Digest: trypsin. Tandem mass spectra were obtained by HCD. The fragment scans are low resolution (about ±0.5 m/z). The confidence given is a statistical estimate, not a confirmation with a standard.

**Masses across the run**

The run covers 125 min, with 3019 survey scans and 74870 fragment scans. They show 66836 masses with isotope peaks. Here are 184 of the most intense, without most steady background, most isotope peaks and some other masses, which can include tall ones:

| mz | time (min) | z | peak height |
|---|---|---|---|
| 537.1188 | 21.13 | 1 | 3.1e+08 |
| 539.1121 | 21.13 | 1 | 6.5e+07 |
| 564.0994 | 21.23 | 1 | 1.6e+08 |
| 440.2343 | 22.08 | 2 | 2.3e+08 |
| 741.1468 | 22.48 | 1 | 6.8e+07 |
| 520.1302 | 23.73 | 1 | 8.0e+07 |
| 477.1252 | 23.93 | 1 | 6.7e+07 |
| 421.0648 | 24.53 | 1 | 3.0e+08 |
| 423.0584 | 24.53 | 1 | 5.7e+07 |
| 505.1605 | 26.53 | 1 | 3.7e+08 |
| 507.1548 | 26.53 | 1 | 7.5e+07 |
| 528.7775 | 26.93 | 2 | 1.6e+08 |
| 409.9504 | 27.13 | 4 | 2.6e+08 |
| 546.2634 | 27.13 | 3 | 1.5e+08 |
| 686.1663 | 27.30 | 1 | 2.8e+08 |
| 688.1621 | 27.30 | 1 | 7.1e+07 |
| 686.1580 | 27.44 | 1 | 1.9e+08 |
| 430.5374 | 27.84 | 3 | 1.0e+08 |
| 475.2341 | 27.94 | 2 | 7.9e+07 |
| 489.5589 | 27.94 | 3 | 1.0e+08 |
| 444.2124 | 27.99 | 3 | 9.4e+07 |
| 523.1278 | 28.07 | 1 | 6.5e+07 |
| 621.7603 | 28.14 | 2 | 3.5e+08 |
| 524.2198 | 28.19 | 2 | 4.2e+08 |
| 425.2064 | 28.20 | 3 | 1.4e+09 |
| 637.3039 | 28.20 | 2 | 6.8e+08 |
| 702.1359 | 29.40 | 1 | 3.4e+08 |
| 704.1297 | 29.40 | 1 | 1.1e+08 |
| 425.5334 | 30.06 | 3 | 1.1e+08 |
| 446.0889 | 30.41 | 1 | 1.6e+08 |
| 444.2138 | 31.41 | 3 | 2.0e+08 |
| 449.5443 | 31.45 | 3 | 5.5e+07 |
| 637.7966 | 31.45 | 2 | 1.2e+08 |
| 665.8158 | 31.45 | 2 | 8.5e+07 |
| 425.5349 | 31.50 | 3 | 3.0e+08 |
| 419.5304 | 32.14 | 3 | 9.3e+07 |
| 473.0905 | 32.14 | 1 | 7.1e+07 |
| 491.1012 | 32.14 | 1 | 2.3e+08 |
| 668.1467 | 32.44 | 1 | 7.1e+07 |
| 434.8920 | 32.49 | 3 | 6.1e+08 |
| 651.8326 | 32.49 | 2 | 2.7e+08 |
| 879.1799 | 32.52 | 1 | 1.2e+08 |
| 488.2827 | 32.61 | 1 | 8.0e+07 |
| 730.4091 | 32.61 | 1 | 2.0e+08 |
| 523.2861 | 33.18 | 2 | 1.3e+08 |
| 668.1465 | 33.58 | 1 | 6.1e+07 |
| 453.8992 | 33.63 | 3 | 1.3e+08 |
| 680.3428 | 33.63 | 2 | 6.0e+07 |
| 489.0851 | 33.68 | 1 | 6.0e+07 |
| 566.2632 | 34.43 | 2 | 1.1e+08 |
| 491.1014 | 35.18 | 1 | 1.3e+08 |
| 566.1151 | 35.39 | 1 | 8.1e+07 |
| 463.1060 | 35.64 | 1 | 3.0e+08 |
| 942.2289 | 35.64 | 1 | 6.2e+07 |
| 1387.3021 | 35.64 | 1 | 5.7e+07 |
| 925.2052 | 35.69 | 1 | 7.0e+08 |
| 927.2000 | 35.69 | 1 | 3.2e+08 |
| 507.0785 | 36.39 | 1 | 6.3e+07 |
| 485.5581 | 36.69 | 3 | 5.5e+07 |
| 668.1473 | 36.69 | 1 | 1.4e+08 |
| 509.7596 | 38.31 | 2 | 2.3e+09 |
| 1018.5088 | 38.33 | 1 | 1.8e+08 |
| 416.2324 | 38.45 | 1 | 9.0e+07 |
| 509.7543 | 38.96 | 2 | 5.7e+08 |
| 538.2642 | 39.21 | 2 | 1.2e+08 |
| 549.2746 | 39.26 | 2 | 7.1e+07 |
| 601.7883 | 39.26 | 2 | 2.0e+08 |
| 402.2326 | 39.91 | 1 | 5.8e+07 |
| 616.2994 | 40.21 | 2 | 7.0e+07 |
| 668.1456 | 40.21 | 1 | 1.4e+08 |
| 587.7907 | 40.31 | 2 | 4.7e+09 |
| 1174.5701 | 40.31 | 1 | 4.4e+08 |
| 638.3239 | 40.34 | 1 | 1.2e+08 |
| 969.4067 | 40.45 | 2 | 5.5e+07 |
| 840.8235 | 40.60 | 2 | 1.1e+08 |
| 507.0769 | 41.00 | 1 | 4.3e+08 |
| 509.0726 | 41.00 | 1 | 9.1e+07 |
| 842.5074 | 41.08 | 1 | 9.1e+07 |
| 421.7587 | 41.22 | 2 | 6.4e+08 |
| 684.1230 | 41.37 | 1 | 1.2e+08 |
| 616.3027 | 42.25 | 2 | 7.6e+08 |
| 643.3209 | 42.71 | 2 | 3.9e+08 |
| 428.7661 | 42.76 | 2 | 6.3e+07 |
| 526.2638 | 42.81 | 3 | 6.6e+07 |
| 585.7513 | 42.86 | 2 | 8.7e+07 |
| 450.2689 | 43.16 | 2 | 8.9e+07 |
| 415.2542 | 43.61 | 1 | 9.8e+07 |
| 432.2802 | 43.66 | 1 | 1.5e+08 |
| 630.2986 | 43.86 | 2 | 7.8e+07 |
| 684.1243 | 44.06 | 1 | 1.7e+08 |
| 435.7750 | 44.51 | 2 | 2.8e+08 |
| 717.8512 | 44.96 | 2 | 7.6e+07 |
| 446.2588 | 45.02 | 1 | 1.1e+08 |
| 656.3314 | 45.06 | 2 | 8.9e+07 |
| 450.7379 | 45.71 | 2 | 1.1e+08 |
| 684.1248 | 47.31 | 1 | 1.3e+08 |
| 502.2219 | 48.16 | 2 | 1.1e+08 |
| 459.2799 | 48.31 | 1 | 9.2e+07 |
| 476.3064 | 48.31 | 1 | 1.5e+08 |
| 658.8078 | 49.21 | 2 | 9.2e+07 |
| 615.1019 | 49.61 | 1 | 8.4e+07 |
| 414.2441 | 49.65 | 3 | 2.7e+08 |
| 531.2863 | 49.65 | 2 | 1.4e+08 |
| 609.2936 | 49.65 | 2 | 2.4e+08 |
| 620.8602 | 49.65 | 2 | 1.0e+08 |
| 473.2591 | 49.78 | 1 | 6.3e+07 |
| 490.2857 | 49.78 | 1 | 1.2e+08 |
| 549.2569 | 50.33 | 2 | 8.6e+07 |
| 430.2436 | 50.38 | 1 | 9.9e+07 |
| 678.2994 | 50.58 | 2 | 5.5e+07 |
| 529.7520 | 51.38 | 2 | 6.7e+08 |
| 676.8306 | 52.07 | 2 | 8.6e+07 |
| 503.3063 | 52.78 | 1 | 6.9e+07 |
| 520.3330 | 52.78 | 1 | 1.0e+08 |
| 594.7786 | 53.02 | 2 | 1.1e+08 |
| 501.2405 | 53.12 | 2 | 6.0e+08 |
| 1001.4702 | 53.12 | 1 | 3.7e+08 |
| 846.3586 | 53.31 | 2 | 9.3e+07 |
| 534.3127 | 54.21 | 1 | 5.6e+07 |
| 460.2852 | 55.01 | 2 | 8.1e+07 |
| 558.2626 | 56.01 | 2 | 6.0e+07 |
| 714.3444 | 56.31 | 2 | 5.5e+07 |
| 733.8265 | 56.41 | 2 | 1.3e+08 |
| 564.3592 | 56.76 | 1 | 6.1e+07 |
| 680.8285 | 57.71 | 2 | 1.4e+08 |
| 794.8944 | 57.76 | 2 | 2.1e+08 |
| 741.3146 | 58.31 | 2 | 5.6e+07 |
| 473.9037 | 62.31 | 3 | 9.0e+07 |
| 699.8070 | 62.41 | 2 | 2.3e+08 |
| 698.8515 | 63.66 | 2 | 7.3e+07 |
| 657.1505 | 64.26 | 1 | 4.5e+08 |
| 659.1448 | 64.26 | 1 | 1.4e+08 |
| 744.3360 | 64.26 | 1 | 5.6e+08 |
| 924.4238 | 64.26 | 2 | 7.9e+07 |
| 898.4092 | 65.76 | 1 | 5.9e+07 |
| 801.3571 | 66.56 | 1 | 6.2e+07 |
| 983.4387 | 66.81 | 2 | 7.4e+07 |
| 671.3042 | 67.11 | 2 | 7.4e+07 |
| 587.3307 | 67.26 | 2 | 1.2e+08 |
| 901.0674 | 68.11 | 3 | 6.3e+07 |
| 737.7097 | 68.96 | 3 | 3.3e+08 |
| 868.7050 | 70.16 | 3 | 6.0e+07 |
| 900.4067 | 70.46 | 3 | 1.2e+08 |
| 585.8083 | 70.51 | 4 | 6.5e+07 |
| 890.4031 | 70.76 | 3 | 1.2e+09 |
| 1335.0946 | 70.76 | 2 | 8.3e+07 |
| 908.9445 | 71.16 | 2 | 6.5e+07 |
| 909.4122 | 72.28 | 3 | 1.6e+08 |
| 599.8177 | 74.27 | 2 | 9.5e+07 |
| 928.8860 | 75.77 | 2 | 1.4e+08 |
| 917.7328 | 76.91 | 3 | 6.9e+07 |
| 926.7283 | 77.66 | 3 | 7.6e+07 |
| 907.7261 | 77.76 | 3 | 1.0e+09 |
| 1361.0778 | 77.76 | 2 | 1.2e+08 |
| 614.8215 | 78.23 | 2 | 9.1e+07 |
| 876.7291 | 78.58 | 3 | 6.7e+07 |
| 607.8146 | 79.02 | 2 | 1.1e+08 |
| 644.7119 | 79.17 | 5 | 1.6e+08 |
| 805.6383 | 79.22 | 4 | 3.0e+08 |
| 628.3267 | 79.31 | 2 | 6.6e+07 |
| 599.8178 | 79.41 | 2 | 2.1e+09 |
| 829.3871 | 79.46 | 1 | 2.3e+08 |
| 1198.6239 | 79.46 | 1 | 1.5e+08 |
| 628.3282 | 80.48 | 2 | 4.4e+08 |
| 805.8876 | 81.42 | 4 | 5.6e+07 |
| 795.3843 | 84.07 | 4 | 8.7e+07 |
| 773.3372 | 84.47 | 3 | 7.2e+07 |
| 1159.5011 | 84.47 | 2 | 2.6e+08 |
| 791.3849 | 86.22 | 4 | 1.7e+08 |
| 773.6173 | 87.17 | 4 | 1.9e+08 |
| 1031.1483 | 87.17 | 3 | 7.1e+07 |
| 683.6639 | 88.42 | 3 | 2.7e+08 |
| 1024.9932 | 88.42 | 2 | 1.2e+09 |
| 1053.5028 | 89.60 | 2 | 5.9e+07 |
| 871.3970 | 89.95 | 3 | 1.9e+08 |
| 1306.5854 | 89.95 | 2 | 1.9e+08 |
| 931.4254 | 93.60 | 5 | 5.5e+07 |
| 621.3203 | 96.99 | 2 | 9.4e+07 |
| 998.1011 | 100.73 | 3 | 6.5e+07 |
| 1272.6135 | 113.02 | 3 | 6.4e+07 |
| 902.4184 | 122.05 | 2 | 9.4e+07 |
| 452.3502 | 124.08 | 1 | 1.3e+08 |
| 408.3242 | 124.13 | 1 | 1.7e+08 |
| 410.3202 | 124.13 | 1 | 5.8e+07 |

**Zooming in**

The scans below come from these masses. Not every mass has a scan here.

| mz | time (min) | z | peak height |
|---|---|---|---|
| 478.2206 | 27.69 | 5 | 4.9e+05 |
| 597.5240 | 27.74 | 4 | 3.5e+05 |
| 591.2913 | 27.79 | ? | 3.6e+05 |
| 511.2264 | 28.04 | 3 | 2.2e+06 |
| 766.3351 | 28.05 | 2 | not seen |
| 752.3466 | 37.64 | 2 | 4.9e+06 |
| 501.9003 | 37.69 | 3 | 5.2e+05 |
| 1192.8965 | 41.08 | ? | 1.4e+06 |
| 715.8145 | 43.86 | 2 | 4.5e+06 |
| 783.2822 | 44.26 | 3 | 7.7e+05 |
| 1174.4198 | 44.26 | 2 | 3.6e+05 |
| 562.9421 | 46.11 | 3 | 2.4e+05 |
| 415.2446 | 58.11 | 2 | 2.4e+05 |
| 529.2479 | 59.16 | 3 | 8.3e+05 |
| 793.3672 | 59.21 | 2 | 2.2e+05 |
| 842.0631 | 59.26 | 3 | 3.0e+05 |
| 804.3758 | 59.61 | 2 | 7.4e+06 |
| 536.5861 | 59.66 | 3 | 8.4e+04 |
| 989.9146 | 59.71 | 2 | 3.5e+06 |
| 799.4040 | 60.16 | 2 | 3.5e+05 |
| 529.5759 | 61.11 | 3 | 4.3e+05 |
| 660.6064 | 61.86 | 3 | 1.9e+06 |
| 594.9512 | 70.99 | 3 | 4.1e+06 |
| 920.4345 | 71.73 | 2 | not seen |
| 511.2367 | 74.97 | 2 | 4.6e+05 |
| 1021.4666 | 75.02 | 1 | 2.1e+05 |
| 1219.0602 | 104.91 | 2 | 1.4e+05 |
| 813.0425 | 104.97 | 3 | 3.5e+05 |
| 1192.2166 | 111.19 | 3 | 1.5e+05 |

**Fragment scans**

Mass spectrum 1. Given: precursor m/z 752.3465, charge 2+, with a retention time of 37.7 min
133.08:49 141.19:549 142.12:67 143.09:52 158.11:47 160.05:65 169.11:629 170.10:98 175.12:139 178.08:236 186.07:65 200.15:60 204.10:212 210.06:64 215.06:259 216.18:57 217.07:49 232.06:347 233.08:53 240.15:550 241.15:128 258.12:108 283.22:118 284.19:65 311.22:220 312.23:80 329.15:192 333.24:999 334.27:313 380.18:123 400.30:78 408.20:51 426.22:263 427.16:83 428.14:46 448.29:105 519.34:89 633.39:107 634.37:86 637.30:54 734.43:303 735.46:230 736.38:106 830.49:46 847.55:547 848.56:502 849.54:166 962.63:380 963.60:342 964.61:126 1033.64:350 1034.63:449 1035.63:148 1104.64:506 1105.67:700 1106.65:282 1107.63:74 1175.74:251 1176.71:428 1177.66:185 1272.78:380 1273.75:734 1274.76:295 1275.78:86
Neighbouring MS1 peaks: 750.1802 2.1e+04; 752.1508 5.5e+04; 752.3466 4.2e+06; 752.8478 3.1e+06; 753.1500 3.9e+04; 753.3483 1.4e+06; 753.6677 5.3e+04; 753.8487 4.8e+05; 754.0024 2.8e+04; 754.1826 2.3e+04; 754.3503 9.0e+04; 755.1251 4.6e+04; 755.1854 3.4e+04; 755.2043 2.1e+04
Suggested sequence: AC(+57.02)PAAADLTNADGTR
Estimated confidence: very high, 99%
Ions assigned:
- y1, 175.12
- y3, 333.24
- y4, 448.29
- y5, 519.34
- y6, 633.39
- y7, 734.43
- y8, 847.55
- y9, 962.63
- y10, 1033.64
- y11, 1104.64
- y12, 1175.74
- y13, 1272.78
- y13^2, 637.30
- b2, 232.06
- b3, 329.15
- b4, 400.30
- y1-NH3, 158.11
- y2-H2O, 258.12
- y8-NH3, 830.49
- b3-H2O, 311.22
- a2, 204.10

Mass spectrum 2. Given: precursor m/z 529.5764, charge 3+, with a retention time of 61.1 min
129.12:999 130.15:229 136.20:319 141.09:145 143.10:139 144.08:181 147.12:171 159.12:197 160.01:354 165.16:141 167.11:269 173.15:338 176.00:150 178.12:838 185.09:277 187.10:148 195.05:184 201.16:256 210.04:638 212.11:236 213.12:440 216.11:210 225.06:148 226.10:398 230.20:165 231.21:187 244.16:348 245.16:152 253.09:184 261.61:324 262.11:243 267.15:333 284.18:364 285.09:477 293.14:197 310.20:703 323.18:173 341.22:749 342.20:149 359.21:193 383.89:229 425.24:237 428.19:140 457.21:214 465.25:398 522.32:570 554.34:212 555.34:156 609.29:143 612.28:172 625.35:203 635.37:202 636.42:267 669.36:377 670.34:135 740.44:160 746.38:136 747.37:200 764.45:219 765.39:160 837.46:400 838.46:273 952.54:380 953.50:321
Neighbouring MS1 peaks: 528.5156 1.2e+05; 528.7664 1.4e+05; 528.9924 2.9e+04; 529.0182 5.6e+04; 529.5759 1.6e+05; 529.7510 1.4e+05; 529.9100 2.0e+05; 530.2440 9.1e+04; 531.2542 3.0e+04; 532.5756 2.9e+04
Suggested sequence: DPN(+0.98)HFGPADLPDKY
Estimated confidence: high, 95%
Ions assigned:
- y2, 310.20
- y3, 425.24
- y4, 522.32
- y5, 635.37
- b2, 213.12
- b4, 465.25
- b5, 612.28
- b6, 669.36
- b7^2, 383.89
- b8, 837.46
- b9, 952.54
- a2, 185.09
- immonium Y, 136.20
- b6+i, 670.34
- b8+i, 838.46

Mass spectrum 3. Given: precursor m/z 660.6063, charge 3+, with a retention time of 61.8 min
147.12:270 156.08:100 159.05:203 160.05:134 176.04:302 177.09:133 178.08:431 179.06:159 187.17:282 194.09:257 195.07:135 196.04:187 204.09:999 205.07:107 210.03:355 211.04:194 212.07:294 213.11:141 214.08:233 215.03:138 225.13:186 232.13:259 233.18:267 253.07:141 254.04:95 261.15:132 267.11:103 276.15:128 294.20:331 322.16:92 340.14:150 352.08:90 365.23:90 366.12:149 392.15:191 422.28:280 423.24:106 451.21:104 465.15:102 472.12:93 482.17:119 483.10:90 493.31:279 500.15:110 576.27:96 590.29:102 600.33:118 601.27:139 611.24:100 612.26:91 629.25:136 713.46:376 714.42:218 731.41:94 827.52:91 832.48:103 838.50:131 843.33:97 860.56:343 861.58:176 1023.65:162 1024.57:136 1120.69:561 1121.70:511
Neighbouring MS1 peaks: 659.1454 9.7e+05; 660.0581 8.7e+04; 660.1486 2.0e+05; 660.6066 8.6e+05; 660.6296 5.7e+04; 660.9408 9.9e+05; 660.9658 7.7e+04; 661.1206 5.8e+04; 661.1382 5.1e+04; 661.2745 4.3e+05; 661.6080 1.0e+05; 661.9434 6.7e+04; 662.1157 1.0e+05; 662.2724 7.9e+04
Suggested sequence: C(+57.02)AC(+57.02)SN(+0.98)HEPYFGYAGAFK
Estimated confidence: high, 90%
Ions assigned:
- y1, 147.12
- y2, 294.20
- y3, 365.23
- y4, 422.28
- y5, 493.31
- y7, 713.46
- y8, 860.56
- y9, 1023.65
- y10, 1120.69
- b2, 232.13
- b3, 392.15
- b6, 731.41
- b6^2, 366.12
- b2-H2O, 214.08
- b7-NH3, 843.33
- a2, 204.09
- a4, 451.21
- y4+i, 423.24
- y7+i, 714.42
- y8+i, 861.58

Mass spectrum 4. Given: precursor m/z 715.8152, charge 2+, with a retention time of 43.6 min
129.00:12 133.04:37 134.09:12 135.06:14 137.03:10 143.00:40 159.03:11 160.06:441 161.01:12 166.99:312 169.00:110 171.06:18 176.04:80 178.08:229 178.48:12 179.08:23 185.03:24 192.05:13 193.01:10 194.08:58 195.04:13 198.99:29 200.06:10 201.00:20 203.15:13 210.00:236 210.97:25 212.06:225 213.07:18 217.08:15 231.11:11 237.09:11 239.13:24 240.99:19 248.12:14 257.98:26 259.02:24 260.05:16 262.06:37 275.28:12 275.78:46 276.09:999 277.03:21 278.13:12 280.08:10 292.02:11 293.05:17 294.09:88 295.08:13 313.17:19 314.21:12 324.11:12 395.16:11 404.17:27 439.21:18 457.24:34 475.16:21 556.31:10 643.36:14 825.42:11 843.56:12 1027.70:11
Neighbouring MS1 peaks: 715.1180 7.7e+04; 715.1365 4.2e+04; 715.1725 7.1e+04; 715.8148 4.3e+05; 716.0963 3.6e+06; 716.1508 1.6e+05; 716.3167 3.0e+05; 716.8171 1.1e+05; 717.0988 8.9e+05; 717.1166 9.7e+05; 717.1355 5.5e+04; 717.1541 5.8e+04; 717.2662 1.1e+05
Suggested sequence: DC(+57.02)QALEASVHTEA
Estimated confidence: very high, 99%
Ions assigned:
- b2, 276.09
- b3, 404.17
- b4, 475.16
- b2-H2O, 257.98

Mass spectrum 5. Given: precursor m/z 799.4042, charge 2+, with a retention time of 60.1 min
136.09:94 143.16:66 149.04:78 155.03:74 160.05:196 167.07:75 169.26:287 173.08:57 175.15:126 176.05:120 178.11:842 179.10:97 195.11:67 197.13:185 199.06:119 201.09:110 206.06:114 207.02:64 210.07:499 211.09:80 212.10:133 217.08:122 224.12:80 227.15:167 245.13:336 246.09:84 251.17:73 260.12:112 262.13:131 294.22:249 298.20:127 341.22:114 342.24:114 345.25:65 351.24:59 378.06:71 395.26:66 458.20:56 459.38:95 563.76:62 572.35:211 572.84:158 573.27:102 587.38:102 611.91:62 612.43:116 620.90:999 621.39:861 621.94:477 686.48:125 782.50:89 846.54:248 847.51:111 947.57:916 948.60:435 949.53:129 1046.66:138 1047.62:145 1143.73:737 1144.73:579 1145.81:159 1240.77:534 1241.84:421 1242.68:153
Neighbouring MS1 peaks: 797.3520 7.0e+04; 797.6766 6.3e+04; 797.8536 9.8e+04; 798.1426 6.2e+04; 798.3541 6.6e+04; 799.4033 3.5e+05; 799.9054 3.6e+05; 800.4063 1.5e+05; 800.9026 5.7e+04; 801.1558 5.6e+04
Suggested sequence: EDIPPVTC(+57.02)VQNGLR
Estimated confidence: very high, 99%
Ions assigned:
- y1, 175.15
- y3, 345.25
- y4, 459.38
- y5, 587.38
- y6, 686.48
- y7, 846.54
- y8, 947.57
- y9, 1046.66
- y10, 1143.73
- y10^2, 572.35
- y11, 1240.77
- y11^2, 620.90
- b2, 245.13
- y11-H2O^2, 611.91
- b2-H2O, 227.15
- b3-NH3, 341.22
- a2, 217.08
- y7+i, 847.51
- y8+i, 948.60
- y10+i, 1144.73
- y11+i, 1241.84

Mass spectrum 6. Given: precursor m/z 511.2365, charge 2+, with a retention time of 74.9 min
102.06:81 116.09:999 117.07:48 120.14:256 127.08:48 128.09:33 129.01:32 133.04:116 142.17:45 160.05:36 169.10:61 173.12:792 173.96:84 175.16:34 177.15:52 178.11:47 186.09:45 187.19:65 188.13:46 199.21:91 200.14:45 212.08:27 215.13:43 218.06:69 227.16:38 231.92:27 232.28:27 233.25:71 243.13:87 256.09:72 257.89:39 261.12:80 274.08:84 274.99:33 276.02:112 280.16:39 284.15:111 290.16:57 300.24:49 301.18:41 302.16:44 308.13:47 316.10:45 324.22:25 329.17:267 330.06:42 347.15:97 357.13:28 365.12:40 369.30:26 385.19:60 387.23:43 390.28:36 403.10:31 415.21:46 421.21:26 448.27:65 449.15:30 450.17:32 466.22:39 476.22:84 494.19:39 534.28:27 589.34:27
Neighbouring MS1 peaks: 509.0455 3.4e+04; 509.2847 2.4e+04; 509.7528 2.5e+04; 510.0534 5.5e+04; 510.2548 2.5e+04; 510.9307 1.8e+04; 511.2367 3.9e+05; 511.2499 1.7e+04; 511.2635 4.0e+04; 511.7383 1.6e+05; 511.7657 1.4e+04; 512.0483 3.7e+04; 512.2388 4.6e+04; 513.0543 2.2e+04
Suggested sequence: EGC(+57.02)FLLEGP
Estimated confidence: very high, 99%
Ions assigned:
- y1, 116.09
- y2, 173.12
- y3, 302.16
- y4, 415.21
- b2, 187.19
- b3, 347.15
- b4, 494.19
- y3-H2O, 284.15
- b2-H2O, 169.10
- b3-H2O, 329.17
- b4-H2O, 476.22
- b5-H2O, 589.34
- a1, 102.06
- immonium F, 120.14

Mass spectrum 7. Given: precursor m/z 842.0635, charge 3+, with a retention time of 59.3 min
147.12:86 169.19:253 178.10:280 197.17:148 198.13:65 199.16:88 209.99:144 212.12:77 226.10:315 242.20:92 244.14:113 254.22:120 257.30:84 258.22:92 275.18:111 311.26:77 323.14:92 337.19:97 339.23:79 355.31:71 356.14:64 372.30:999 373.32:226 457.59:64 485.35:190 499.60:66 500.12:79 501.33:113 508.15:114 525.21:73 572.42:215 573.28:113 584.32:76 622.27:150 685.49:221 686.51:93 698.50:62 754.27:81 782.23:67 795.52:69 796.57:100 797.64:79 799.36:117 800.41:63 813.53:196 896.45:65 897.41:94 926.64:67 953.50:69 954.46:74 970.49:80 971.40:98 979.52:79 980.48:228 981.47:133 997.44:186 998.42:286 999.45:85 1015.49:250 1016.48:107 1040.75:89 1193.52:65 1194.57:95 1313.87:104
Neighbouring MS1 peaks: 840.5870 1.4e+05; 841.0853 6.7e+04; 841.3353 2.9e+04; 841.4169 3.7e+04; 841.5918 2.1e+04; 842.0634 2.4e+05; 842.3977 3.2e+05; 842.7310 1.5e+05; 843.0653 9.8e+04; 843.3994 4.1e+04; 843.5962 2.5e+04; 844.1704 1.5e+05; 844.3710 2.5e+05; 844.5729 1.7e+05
Suggested sequence: QGHSDNC(+57.02)DTPVGSENLQLSLPQK
Estimated confidence: very high, 99%
Ions assigned:
- y1, 147.12
- y2, 275.18
- y3, 372.30
- y4, 485.35
- y5, 572.42
- y6, 685.49
- y7, 813.53
- y8, 926.64
- y9, 1040.75
- y12, 1313.87
- b3, 323.14
- b5, 525.21
- b7, 799.36
- b9, 1015.49
- y2-H2O, 257.30
- y2-NH3, 258.22
- y3-NH3, 355.31
- y7-H2O, 795.52
- y7-NH3, 796.57
- b2-NH3, 169.19
- b6-NH3, 622.27
- b7-NH3, 782.23
- b8-H2O, 896.45
- b8-NH3, 897.41
- b9-H2O, 997.44
- b9-NH3, 998.42
- b11-H2O, 1193.52
- b9^2 or b5-NH3, 508.15
- y3+i, 373.32
- y6+i, 686.51
- b7+i, 800.41
- b9-NH3+i, 999.45
- b9+i, 1016.48

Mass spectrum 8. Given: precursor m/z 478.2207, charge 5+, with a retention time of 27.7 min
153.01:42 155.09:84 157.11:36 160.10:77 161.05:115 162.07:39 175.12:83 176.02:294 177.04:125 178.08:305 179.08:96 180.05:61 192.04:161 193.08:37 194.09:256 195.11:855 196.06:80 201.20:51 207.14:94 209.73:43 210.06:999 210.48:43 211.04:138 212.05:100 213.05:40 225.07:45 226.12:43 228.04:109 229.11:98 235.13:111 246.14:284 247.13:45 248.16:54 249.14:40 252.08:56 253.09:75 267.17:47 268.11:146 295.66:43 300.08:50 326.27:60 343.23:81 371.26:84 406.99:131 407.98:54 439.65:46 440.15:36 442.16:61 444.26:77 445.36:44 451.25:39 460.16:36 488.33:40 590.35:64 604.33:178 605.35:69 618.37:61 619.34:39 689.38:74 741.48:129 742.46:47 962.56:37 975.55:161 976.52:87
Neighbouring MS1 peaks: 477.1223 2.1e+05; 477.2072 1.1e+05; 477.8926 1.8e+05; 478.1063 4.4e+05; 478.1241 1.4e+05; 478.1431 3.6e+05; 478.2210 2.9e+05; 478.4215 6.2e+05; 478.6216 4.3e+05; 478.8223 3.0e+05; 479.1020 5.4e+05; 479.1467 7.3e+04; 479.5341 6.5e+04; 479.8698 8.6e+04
Suggested sequence: C(+57.02)IC(+57.02)RPGFAPSHEPHHC(+57.02)TPAR
Estimated confidence: very high, 99%
Ions assigned:
- y1, 175.12
- y3, 343.23
- y4, 444.26
- y5, 604.33
- y6, 741.48
- y6^2, 371.26
- y8, 975.55
- b4, 590.35
- b8, 962.56
- y1-H2O, 157.11
- y2-H2O, 228.04
- y3-NH3, 326.27
- y2 or a2, 246.14
- y5+i, 605.35
- y6+i, 742.46
- y8+i, 976.52

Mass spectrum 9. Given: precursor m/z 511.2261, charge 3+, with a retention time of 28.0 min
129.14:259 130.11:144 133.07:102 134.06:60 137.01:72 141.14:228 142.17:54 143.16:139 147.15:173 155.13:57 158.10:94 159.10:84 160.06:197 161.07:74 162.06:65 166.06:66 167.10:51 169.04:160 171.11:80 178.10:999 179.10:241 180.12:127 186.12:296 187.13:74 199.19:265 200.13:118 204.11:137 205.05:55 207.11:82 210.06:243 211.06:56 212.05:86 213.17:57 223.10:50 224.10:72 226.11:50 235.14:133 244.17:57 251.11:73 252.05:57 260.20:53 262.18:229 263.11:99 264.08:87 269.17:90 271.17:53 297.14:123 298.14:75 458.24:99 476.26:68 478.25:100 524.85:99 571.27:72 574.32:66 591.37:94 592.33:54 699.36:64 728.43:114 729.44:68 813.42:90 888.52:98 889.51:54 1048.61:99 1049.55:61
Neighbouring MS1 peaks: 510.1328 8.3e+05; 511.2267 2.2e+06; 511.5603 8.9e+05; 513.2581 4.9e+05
Suggested sequence: ANAGAVC(+57.02)C(+57.02)HLSEDK
Estimated confidence: very high, 99%
Ions assigned:
- y1, 147.15
- y2, 262.18
- y4, 478.25
- y5, 591.37
- y6, 728.43
- y7, 888.52
- y8^2, 524.85
- b2, 186.12
- b11^2, 571.27
- y2-H2O, 244.17
- b2-NH3, 169.04
- a2, 158.10
- y1-H2O or b3^2, 129.14
- b4-NH3 or y7^3, 297.14
- y6+i, 729.44
- y7+i, 889.51

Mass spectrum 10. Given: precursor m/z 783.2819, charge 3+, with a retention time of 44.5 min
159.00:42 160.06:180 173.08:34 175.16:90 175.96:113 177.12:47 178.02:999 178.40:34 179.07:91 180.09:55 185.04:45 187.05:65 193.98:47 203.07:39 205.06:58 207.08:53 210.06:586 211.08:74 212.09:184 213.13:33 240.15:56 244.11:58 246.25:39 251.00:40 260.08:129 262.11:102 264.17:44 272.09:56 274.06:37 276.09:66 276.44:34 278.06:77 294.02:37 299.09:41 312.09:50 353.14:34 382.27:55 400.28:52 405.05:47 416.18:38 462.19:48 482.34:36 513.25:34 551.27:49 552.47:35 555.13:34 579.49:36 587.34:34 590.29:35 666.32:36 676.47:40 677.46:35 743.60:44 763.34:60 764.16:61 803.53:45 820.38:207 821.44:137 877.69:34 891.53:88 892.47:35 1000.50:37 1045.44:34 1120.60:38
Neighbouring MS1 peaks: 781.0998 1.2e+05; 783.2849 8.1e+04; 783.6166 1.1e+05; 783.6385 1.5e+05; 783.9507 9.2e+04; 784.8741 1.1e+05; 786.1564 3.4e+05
Suggested sequence: C(+57.02)DEGQC(+57.02)VC(+57.02)DEGFAGPDC(+57.02)SER
Estimated confidence: high, 90%
Ions assigned:
- y1, 175.16
- y4, 551.27
- y5, 666.32
- y6, 763.34
- y7, 820.38
- y8, 891.53
- b2, 276.09
- b3, 405.05
- b4, 462.19
- b5, 590.29
- y7+i, 821.44
- y8+i, 892.47

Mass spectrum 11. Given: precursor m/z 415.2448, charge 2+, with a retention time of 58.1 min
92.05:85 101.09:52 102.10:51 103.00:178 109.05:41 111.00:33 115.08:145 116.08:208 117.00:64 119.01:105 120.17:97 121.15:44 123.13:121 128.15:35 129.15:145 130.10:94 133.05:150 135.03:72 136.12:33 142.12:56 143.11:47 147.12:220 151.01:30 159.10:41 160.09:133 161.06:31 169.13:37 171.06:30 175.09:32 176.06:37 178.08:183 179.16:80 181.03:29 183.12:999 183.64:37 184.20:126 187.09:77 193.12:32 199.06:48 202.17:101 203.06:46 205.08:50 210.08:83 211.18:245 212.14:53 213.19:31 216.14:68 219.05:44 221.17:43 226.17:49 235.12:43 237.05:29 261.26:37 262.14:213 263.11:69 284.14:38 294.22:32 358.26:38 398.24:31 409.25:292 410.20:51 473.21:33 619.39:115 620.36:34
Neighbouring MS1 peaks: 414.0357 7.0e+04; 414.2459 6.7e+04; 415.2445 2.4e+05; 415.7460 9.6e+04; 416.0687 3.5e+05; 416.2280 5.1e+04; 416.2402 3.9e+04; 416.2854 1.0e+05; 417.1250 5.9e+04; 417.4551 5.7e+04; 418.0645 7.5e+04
Suggested sequence: PIPIFDK
Estimated confidence: low, 50%
Next best: PLPIFDK - low, 50%
Ions assigned under the best match:
- y1, 147.12
- y2, 262.14
- y3, 409.25
- y5, 619.39
- b2, 211.18
- y1-H2O, 129.15
- b2-H2O, 193.12
- a2, 183.12
- y3+i, 410.20
- y5+i, 620.36

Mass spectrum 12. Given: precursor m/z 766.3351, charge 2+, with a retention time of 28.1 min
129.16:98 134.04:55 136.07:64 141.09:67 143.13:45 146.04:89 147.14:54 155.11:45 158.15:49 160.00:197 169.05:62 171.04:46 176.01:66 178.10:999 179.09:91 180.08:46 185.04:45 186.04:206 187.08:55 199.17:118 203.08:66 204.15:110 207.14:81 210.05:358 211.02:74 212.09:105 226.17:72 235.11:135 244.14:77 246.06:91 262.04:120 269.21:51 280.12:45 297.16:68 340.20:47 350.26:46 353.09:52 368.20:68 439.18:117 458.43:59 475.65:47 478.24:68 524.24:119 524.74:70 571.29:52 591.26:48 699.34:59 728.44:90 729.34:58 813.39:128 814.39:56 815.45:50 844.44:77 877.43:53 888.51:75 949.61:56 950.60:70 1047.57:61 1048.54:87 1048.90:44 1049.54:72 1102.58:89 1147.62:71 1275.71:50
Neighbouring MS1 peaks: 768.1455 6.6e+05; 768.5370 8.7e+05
The same neutral mass as scan 9, at another charge and at about the same time. Shared peaks include scan 9's b2, y2, y4, y5, y6, y7 and y8^2.
Suggested sequence: ANAGAVC(+57.02)C(+57.02)HLSEDK
Estimated confidence: very high, 99%
Ions assigned:
- y2, 262.04
- y4, 478.24
- y5, 591.26
- y6, 728.44
- y7, 888.51
- y8, 1048.54
- y8^2, 524.74
- y9, 1147.62
- y11, 1275.71
- b2, 186.04
- y1-H2O, 129.16
- y2-H2O, 244.14
- b2-NH3, 169.05
- b4-NH3, 297.16
- b5-NH3, 368.20
- a2, 158.15

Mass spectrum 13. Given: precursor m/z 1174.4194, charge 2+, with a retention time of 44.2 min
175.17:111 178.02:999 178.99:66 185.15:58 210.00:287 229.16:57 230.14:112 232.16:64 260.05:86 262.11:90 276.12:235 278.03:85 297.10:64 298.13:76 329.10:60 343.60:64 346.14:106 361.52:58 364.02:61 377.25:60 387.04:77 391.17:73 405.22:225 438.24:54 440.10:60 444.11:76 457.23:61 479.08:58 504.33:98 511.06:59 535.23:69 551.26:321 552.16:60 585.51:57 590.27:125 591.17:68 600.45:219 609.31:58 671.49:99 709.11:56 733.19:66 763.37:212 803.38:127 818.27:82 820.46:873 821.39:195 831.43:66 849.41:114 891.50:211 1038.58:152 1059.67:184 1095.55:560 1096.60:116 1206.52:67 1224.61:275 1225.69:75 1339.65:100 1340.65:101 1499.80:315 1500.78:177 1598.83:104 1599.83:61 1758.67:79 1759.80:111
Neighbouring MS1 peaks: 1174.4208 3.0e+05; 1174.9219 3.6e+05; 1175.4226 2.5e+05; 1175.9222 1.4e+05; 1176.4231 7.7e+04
The same neutral mass as scan 10, in a different charge state and at about the same time. Recurring here: scan 10's b2, b3, b5, y1, y4, y6, y7 and y8.
Suggested sequence: C(+57.02)DEGQC(+57.02)VC(+57.02)DEGFAGPDC(+57.02)SER
Estimated confidence: very high, 99%
Ions assigned:
- y1, 175.17
- y3, 391.17
- y4, 551.26
- y6, 763.37
- y7, 820.46
- y8, 891.50
- y9, 1038.58
- y10, 1095.55
- y11, 1224.61
- y12, 1339.65
- y13, 1499.80
- y14, 1598.83
- y15, 1758.67
- b2, 276.12
- b3, 405.22
- b5, 590.27
- b7, 849.41
- y7-NH3, 803.38
- y11-H2O, 1206.52
- b4-H2O, 444.11
- b6-NH3, 733.19
- b7-H2O, 831.43
- a3, 377.25
- y4+i, 552.16
- y10+i, 1096.60
- y11+i, 1225.69
- y12+i, 1340.65
- y13+i, 1500.78
- y14+i, 1599.83

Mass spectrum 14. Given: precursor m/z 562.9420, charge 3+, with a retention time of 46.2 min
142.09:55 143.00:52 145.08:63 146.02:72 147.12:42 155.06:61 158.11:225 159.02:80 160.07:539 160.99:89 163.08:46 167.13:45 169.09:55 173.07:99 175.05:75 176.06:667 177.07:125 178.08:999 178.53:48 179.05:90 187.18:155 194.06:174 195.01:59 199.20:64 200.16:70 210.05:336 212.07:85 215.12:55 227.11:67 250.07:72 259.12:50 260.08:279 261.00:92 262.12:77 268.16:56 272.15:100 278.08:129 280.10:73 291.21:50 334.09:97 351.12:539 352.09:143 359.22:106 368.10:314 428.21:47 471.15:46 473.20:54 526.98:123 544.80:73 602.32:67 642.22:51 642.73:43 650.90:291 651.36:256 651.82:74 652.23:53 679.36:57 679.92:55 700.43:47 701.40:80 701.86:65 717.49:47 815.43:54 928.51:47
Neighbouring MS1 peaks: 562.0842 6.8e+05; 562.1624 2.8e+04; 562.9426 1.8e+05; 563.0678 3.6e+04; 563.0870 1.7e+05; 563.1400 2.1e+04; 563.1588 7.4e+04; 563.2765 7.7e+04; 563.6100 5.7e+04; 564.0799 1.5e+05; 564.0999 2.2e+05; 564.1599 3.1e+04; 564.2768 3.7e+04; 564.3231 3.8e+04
Suggested sequence: ATITPEELDC(+57.02)ERPR
Estimated confidence: very high, 99%
Ions assigned:
- y1, 175.05
- y2, 272.15
- y5, 717.49
- y7^2, 473.20
- y9^2, 602.32
- y10^2, 650.90
- y11^2, 701.40
- b2, 173.07
- y1-NH3, 158.11
- b2-H2O, 155.06
- b3-H2O, 268.16
- a2, 145.08

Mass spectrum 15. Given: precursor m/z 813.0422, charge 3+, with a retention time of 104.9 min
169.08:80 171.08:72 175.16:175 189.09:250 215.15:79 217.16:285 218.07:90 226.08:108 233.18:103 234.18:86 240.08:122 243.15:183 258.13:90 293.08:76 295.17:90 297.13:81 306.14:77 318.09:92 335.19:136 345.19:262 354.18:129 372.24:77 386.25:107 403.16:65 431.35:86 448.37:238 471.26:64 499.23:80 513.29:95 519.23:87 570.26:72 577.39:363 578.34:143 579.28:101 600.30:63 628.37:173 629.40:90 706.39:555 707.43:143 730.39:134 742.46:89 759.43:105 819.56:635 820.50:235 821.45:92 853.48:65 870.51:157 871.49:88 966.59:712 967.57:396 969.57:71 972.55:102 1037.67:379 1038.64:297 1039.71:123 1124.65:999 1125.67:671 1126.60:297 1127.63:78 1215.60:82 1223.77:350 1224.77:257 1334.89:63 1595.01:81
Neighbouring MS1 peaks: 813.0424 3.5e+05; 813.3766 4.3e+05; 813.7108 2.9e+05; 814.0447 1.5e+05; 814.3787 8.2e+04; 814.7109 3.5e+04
Suggested sequence: SEQPAGC(+57.02)LENQVSAFLEEIC(+57.02)R
Estimated confidence: very high, 99%
Ions assigned:
- y1, 175.16
- y2, 335.19
- y3, 448.37
- y4, 577.39
- y5, 706.39
- y6, 819.56
- y7, 966.59
- y8, 1037.67
- y9, 1124.65
- y10, 1223.77
- b2, 217.16
- b3, 345.19
- b5, 513.29
- b6, 570.26
- b7, 730.39
- b9, 972.55
- y3-NH3, 431.35
- y11-NH3, 1334.89
- y4+i, 578.34
- y5+i, 707.43
- y6+i, 820.50
- y7+i, 967.57
- y8+i, 1038.64
- y9+i, 1125.67
- y10+i, 1224.77

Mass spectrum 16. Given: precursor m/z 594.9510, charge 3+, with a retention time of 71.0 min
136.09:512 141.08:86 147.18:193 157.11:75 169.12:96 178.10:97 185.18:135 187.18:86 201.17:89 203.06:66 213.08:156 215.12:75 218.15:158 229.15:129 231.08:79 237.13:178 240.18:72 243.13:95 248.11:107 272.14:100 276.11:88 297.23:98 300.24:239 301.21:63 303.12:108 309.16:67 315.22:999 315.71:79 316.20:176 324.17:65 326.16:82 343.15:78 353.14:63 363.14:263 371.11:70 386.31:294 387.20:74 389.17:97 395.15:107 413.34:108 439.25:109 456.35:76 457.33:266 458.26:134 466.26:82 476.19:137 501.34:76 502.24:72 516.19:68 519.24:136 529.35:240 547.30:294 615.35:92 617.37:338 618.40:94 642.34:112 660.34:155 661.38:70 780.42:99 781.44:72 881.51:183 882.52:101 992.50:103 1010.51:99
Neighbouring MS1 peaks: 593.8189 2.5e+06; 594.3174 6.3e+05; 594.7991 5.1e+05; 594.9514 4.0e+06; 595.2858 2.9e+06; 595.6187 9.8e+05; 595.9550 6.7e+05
Suggested sequence: SC(+57.02)DLALLETYC(+57.02)AAPAK
Estimated confidence: very high, 99%
Ions assigned:
- y1, 147.18
- y2, 218.15
- y3, 315.22
- y4, 386.31
- y5, 457.33
- y5^2, 229.15
- y6, 617.37
- y6^2, 309.16
- y7, 780.42
- y8, 881.51
- y9, 1010.51
- b2, 248.11
- b3, 363.14
- b4, 476.19
- b5, 547.30
- b6, 660.34
- y2-NH3, 201.17
- y3-H2O, 297.23
- y9-H2O, 992.50
- b5-H2O, 529.35
- b6-H2O, 642.34
- a5, 519.24
- immonium Y, 136.09
- y4+i, 387.20
- y6+i, 618.40
- b6+i, 661.38
- y8+i, 882.52

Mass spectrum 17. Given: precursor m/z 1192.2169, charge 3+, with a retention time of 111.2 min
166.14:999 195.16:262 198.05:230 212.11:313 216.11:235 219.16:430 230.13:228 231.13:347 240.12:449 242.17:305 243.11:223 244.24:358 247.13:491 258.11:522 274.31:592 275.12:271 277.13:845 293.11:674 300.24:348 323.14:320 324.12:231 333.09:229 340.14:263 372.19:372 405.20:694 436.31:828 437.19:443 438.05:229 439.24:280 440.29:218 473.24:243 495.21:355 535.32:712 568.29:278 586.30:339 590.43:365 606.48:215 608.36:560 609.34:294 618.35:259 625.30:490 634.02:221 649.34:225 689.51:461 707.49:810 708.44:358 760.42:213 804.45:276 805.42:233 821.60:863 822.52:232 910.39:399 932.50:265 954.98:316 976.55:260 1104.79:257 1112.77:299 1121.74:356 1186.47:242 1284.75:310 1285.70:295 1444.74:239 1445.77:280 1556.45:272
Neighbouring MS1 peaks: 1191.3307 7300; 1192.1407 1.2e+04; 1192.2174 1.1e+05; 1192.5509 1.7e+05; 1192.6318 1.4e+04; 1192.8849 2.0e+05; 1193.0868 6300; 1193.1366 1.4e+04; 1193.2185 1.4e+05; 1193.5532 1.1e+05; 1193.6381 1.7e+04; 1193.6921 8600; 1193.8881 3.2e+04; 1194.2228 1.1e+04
Suggested sequence: ATPPQIVNGDQYC(+57.02)GDYELFVEAVEQNTLQEF
Estimated confidence: high, 90%
Ions assigned:
- y1, 166.14
- b5, 495.21
- b6, 608.36
- b7, 707.49
- b8, 821.60
- b11, 1121.74
- b12, 1284.75
- b13, 1444.74
- b17^2, 954.98
- b6-H2O, 590.43
- b7-H2O, 689.51
- b8-NH3, 804.45
- b10-NH3, 976.55
- a3, 242.17
- parent-H2O^3, 1186.47
- b6+i, 609.34
- b7+i, 708.44
- b8+i, 822.52
- b12+i, 1285.70

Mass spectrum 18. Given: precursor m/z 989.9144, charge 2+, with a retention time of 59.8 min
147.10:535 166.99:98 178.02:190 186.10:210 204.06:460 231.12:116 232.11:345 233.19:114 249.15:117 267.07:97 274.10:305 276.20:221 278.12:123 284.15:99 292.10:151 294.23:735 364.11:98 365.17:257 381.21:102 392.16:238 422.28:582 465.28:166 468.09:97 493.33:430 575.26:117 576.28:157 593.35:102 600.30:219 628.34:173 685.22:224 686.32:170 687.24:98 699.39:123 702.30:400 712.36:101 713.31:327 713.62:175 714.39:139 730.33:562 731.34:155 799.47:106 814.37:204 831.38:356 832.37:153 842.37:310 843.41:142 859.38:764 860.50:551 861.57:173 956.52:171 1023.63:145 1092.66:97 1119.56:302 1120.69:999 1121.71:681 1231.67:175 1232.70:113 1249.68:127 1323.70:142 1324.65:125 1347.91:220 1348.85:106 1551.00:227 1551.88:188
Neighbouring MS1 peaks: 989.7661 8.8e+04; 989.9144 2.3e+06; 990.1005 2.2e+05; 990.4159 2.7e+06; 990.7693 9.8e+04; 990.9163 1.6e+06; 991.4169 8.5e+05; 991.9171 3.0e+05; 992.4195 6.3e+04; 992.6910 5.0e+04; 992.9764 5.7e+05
Relative to scan 3, the neutral mass is about 0.98 Da lighter. The peaks in common include scan 3's y2, y3, y4, y5, y7, y8, y9 and y10.
Suggested sequence: C(+57.02)AC(+57.02)SNHEPYFGYAGAFK
Estimated confidence: very high, 99%
Ions assigned:
- y1, 147.10
- y2, 294.23
- y3, 365.17
- y4, 422.28
- y5, 493.33
- y7, 713.31
- y8, 860.50
- y9, 1023.63
- y10, 1120.69
- y11, 1249.68
- b2, 232.11
- b3, 392.16
- b5, 593.35
- b6, 730.33
- b7, 859.38
- b8, 956.52
- b9, 1119.56
- y2-H2O, 276.20
- y11-H2O, 1231.67
- b5-H2O, 575.26
- b5-NH3, 576.28
- b6-H2O, 712.36
- b7-NH3, 842.37
- a2, 204.06
- a3, 364.11
- a6, 702.30
- a7, 831.38
- b6+i, 731.34
- y8+i, 861.57
- y10+i, 1121.71
- y11-H2O+i, 1232.70

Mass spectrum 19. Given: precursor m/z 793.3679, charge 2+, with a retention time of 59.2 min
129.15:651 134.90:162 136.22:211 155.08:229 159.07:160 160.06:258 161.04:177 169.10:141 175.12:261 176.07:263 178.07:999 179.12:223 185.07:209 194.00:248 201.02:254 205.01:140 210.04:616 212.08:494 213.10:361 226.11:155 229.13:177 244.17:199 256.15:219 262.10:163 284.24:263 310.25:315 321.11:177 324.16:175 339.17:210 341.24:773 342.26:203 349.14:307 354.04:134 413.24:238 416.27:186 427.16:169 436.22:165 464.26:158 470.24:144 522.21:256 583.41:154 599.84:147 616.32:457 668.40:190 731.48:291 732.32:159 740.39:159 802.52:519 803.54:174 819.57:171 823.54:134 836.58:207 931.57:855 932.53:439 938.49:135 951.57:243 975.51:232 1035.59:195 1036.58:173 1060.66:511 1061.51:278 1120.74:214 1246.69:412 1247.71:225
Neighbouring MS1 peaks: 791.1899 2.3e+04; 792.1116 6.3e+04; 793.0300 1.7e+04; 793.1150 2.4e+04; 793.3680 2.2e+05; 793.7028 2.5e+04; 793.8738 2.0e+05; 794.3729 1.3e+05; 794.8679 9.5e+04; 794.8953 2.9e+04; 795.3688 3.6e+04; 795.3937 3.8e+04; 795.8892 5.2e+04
Suggested sequence: DPNHFGPADLPDKY
Estimated confidence: high, 90%
Ions assigned:
- y2, 310.25
- y4, 522.21
- y9, 975.51
- b4, 464.26
- b6, 668.40
- b8, 836.58
- b9, 951.57
- a2, 185.07
- a4, 436.22
- a5, 583.41
- immonium Y, 136.22

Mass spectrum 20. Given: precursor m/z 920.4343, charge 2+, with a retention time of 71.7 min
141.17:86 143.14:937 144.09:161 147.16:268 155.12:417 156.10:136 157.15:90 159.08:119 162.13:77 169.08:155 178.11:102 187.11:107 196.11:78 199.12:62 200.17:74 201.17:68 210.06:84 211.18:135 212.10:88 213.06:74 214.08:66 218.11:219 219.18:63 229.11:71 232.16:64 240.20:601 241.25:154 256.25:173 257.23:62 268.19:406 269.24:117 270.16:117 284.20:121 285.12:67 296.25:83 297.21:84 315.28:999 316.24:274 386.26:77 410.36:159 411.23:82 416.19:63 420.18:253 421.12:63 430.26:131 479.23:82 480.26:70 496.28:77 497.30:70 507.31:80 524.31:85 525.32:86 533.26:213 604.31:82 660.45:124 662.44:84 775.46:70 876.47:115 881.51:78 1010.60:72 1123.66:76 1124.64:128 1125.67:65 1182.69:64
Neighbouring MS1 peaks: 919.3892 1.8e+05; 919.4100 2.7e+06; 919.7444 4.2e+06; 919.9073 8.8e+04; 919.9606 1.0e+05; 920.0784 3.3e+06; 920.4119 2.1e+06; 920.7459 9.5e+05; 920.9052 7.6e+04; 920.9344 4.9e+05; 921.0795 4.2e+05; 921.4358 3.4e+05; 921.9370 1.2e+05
Compared with scan 16, this peptide measures about 57.02 Da heavier. Recurring here: that scan's y1, y2, y3, y4, y8 and y9. Shifted by that mass: scan 16's b3 to 420.18, b4 to 533.26, b5 to 604.31.
Suggested sequence: (+57.02)-SC(+57.02)DLALLETYC(+57.02)AAPAK
Estimated confidence: high, 90%
Ions assigned:
- y1, 147.16
- y2, 218.11
- y3, 315.28
- y4, 386.26
- y8, 881.51
- y9, 1010.60
- y10, 1123.66
- b3, 420.18
- b4, 533.26
- b5, 604.31
- y2-H2O, 200.17
- y3-H2O, 297.21
- b3+i, 421.12

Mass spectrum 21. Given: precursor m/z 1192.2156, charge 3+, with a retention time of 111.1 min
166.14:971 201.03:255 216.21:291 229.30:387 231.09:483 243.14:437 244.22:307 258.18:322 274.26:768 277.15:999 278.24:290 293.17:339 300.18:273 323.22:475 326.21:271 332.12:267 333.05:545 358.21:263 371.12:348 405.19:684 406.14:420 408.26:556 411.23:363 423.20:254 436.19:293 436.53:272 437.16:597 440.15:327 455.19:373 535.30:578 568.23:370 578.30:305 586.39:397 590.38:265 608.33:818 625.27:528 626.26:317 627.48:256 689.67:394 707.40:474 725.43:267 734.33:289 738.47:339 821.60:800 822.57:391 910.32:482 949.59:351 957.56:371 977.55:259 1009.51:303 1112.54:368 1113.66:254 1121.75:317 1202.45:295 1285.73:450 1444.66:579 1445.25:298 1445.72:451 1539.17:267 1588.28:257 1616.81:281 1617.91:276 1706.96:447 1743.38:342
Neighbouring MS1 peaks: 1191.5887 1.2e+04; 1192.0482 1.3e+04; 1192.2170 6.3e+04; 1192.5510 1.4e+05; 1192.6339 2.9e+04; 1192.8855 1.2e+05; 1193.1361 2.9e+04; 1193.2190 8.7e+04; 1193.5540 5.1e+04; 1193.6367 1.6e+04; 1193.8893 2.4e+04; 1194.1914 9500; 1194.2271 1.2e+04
The same precursor as scan 17 and at about the same time. Recurring here: scan 17's b6, b7, b8, b13 and y1.
Suggested sequence: ATPPQIVNGDQYC(+57.02)GDYELFVEAVEQNTLQEF
Estimated confidence: high, 90%
Ions assigned:
- y1, 166.14
- y3, 423.20
- b6, 608.33
- b7, 707.40
- b8, 821.60
- b13, 1444.66
- b15, 1616.81
- y6-NH3, 734.33
- b6-H2O, 590.38
- b8+i, 822.57
- b15+i, 1617.91

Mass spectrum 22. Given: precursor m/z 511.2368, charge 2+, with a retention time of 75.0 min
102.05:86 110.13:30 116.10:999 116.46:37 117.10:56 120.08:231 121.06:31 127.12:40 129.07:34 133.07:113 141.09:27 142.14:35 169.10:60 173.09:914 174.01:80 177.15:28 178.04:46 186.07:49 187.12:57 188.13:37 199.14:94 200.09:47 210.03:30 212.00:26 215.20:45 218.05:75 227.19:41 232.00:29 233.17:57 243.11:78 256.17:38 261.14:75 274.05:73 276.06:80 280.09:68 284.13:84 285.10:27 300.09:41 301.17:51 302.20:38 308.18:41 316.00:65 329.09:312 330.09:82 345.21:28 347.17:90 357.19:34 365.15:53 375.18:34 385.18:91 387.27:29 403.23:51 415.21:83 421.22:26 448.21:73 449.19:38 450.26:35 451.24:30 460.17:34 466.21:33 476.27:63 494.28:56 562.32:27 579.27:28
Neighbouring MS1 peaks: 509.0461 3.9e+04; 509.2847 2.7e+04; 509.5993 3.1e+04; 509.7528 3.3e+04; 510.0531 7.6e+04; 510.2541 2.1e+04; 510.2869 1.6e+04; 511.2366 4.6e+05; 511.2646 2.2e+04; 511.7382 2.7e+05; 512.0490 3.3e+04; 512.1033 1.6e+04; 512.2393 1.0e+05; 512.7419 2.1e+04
The same precursor as scan 6 and at about the same time. Recurring here: scan 6's b2, b3, b4, y1, y2, y3 and y4.
Suggested sequence: EGC(+57.02)FLLEGP
Estimated confidence: very high, 99%
Ions assigned:
- y1, 116.10
- y2, 173.09
- y3, 302.20
- y4, 415.21
- b2, 187.12
- b3, 347.17
- b4, 494.28
- y3-H2O, 284.13
- b2-H2O, 169.10
- b3-H2O, 329.09
- b4-H2O, 476.27
- a1, 102.05
- immonium F, 120.08

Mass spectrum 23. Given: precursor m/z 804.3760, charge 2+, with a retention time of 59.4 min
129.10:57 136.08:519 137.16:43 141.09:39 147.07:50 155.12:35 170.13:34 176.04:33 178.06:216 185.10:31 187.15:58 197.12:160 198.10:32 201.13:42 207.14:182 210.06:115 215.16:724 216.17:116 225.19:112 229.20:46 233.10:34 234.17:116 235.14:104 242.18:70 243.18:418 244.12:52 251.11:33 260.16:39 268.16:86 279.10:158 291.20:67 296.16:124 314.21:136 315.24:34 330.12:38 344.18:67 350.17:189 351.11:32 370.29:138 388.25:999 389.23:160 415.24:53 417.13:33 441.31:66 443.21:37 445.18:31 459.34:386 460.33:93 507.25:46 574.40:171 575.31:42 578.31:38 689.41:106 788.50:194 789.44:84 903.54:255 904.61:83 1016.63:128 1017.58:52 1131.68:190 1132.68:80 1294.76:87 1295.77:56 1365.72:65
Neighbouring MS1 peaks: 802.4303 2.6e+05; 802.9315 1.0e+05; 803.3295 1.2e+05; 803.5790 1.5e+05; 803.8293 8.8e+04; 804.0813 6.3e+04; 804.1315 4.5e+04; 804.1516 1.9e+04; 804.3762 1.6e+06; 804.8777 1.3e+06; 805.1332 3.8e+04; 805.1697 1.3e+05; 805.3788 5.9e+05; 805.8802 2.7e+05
Suggested sequence: ELAYDLDVDDAPGSK
Estimated confidence: very high, 99%
Ions assigned:
- y1, 147.07
- y2, 234.17
- y3, 291.20
- y4, 388.25
- y5, 459.34
- y6, 574.40
- y7, 689.41
- y8, 788.50
- y9, 903.54
- y10, 1016.63
- y11, 1131.68
- y12, 1294.76
- y13, 1365.72
- b2, 243.18
- b3, 314.21
- y1-H2O, 129.10
- y4-H2O, 370.29
- y5-H2O, 441.31
- b2-H2O, 225.19
- b3-H2O, 296.16
- a2, 215.16
- immonium Y, 136.08
- y4+i, 389.23
- y5+i, 460.33
- y8+i, 789.44
- y9+i, 904.61
- y11+i, 1132.68
- y12+i, 1295.77

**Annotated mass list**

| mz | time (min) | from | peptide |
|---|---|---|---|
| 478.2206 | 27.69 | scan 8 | C(+57.02)IC(+57.02)RPGFAPSHEPHHC(+57.02)TPAR |
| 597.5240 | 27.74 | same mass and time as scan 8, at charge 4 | C(+57.02)IC(+57.02)RPGFAPSHEPHHC(+57.02)TPAR |
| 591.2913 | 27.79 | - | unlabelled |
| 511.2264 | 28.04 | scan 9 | ANAGAVC(+57.02)C(+57.02)HLSEDK |
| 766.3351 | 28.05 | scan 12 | ANAGAVC(+57.02)C(+57.02)HLSEDK |
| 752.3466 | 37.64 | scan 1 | AC(+57.02)PAAADLTNADGTR |
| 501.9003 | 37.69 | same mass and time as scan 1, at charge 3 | AC(+57.02)PAAADLTNADGTR |
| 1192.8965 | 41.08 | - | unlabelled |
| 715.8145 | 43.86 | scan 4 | DC(+57.02)QALEASVHTEA |
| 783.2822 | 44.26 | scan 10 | C(+57.02)DEGQC(+57.02)VC(+57.02)DEGFAGPDC(+57.02)SER |
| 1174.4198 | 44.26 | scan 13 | C(+57.02)DEGQC(+57.02)VC(+57.02)DEGFAGPDC(+57.02)SER |
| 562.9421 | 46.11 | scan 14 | ATITPEELDC(+57.02)ERPR |
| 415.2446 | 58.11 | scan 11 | PIPIFDK (I or L uncertain) |
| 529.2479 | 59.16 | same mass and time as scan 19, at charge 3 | DPNHFGPADLPDKY |
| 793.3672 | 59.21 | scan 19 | DPNHFGPADLPDKY |
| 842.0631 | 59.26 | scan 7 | QGHSDNC(+57.02)DTPVGSENLQLSLPQK |
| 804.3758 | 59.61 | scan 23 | ELAYDLDVDDAPGSK |
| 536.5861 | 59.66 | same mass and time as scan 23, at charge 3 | ELAYDLDVDDAPGSK |
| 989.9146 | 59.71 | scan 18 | C(+57.02)AC(+57.02)SNHEPYFGYAGAFK |
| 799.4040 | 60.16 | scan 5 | EDIPPVTC(+57.02)VQNGLR |
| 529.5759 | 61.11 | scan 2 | DPN(+0.98)HFGPADLPDKY |
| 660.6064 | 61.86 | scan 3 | C(+57.02)AC(+57.02)SN(+0.98)HEPYFGYAGAFK |
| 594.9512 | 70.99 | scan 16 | SC(+57.02)DLALLETYC(+57.02)AAPAK |
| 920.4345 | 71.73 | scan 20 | (+57.02)-SC(+57.02)DLALLETYC(+57.02)AAPAK |
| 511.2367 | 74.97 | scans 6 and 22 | EGC(+57.02)FLLEGP |
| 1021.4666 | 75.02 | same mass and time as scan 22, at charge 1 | EGC(+57.02)FLLEGP |
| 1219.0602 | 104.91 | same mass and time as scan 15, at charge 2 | SEQPAGC(+57.02)LENQVSAFLEEIC(+57.02)R |
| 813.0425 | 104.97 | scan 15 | SEQPAGC(+57.02)LENQVSAFLEEIC(+57.02)R |
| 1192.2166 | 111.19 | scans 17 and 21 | ATPPQIVNGDQYC(+57.02)GDYELFVEAVEQNTLQEF |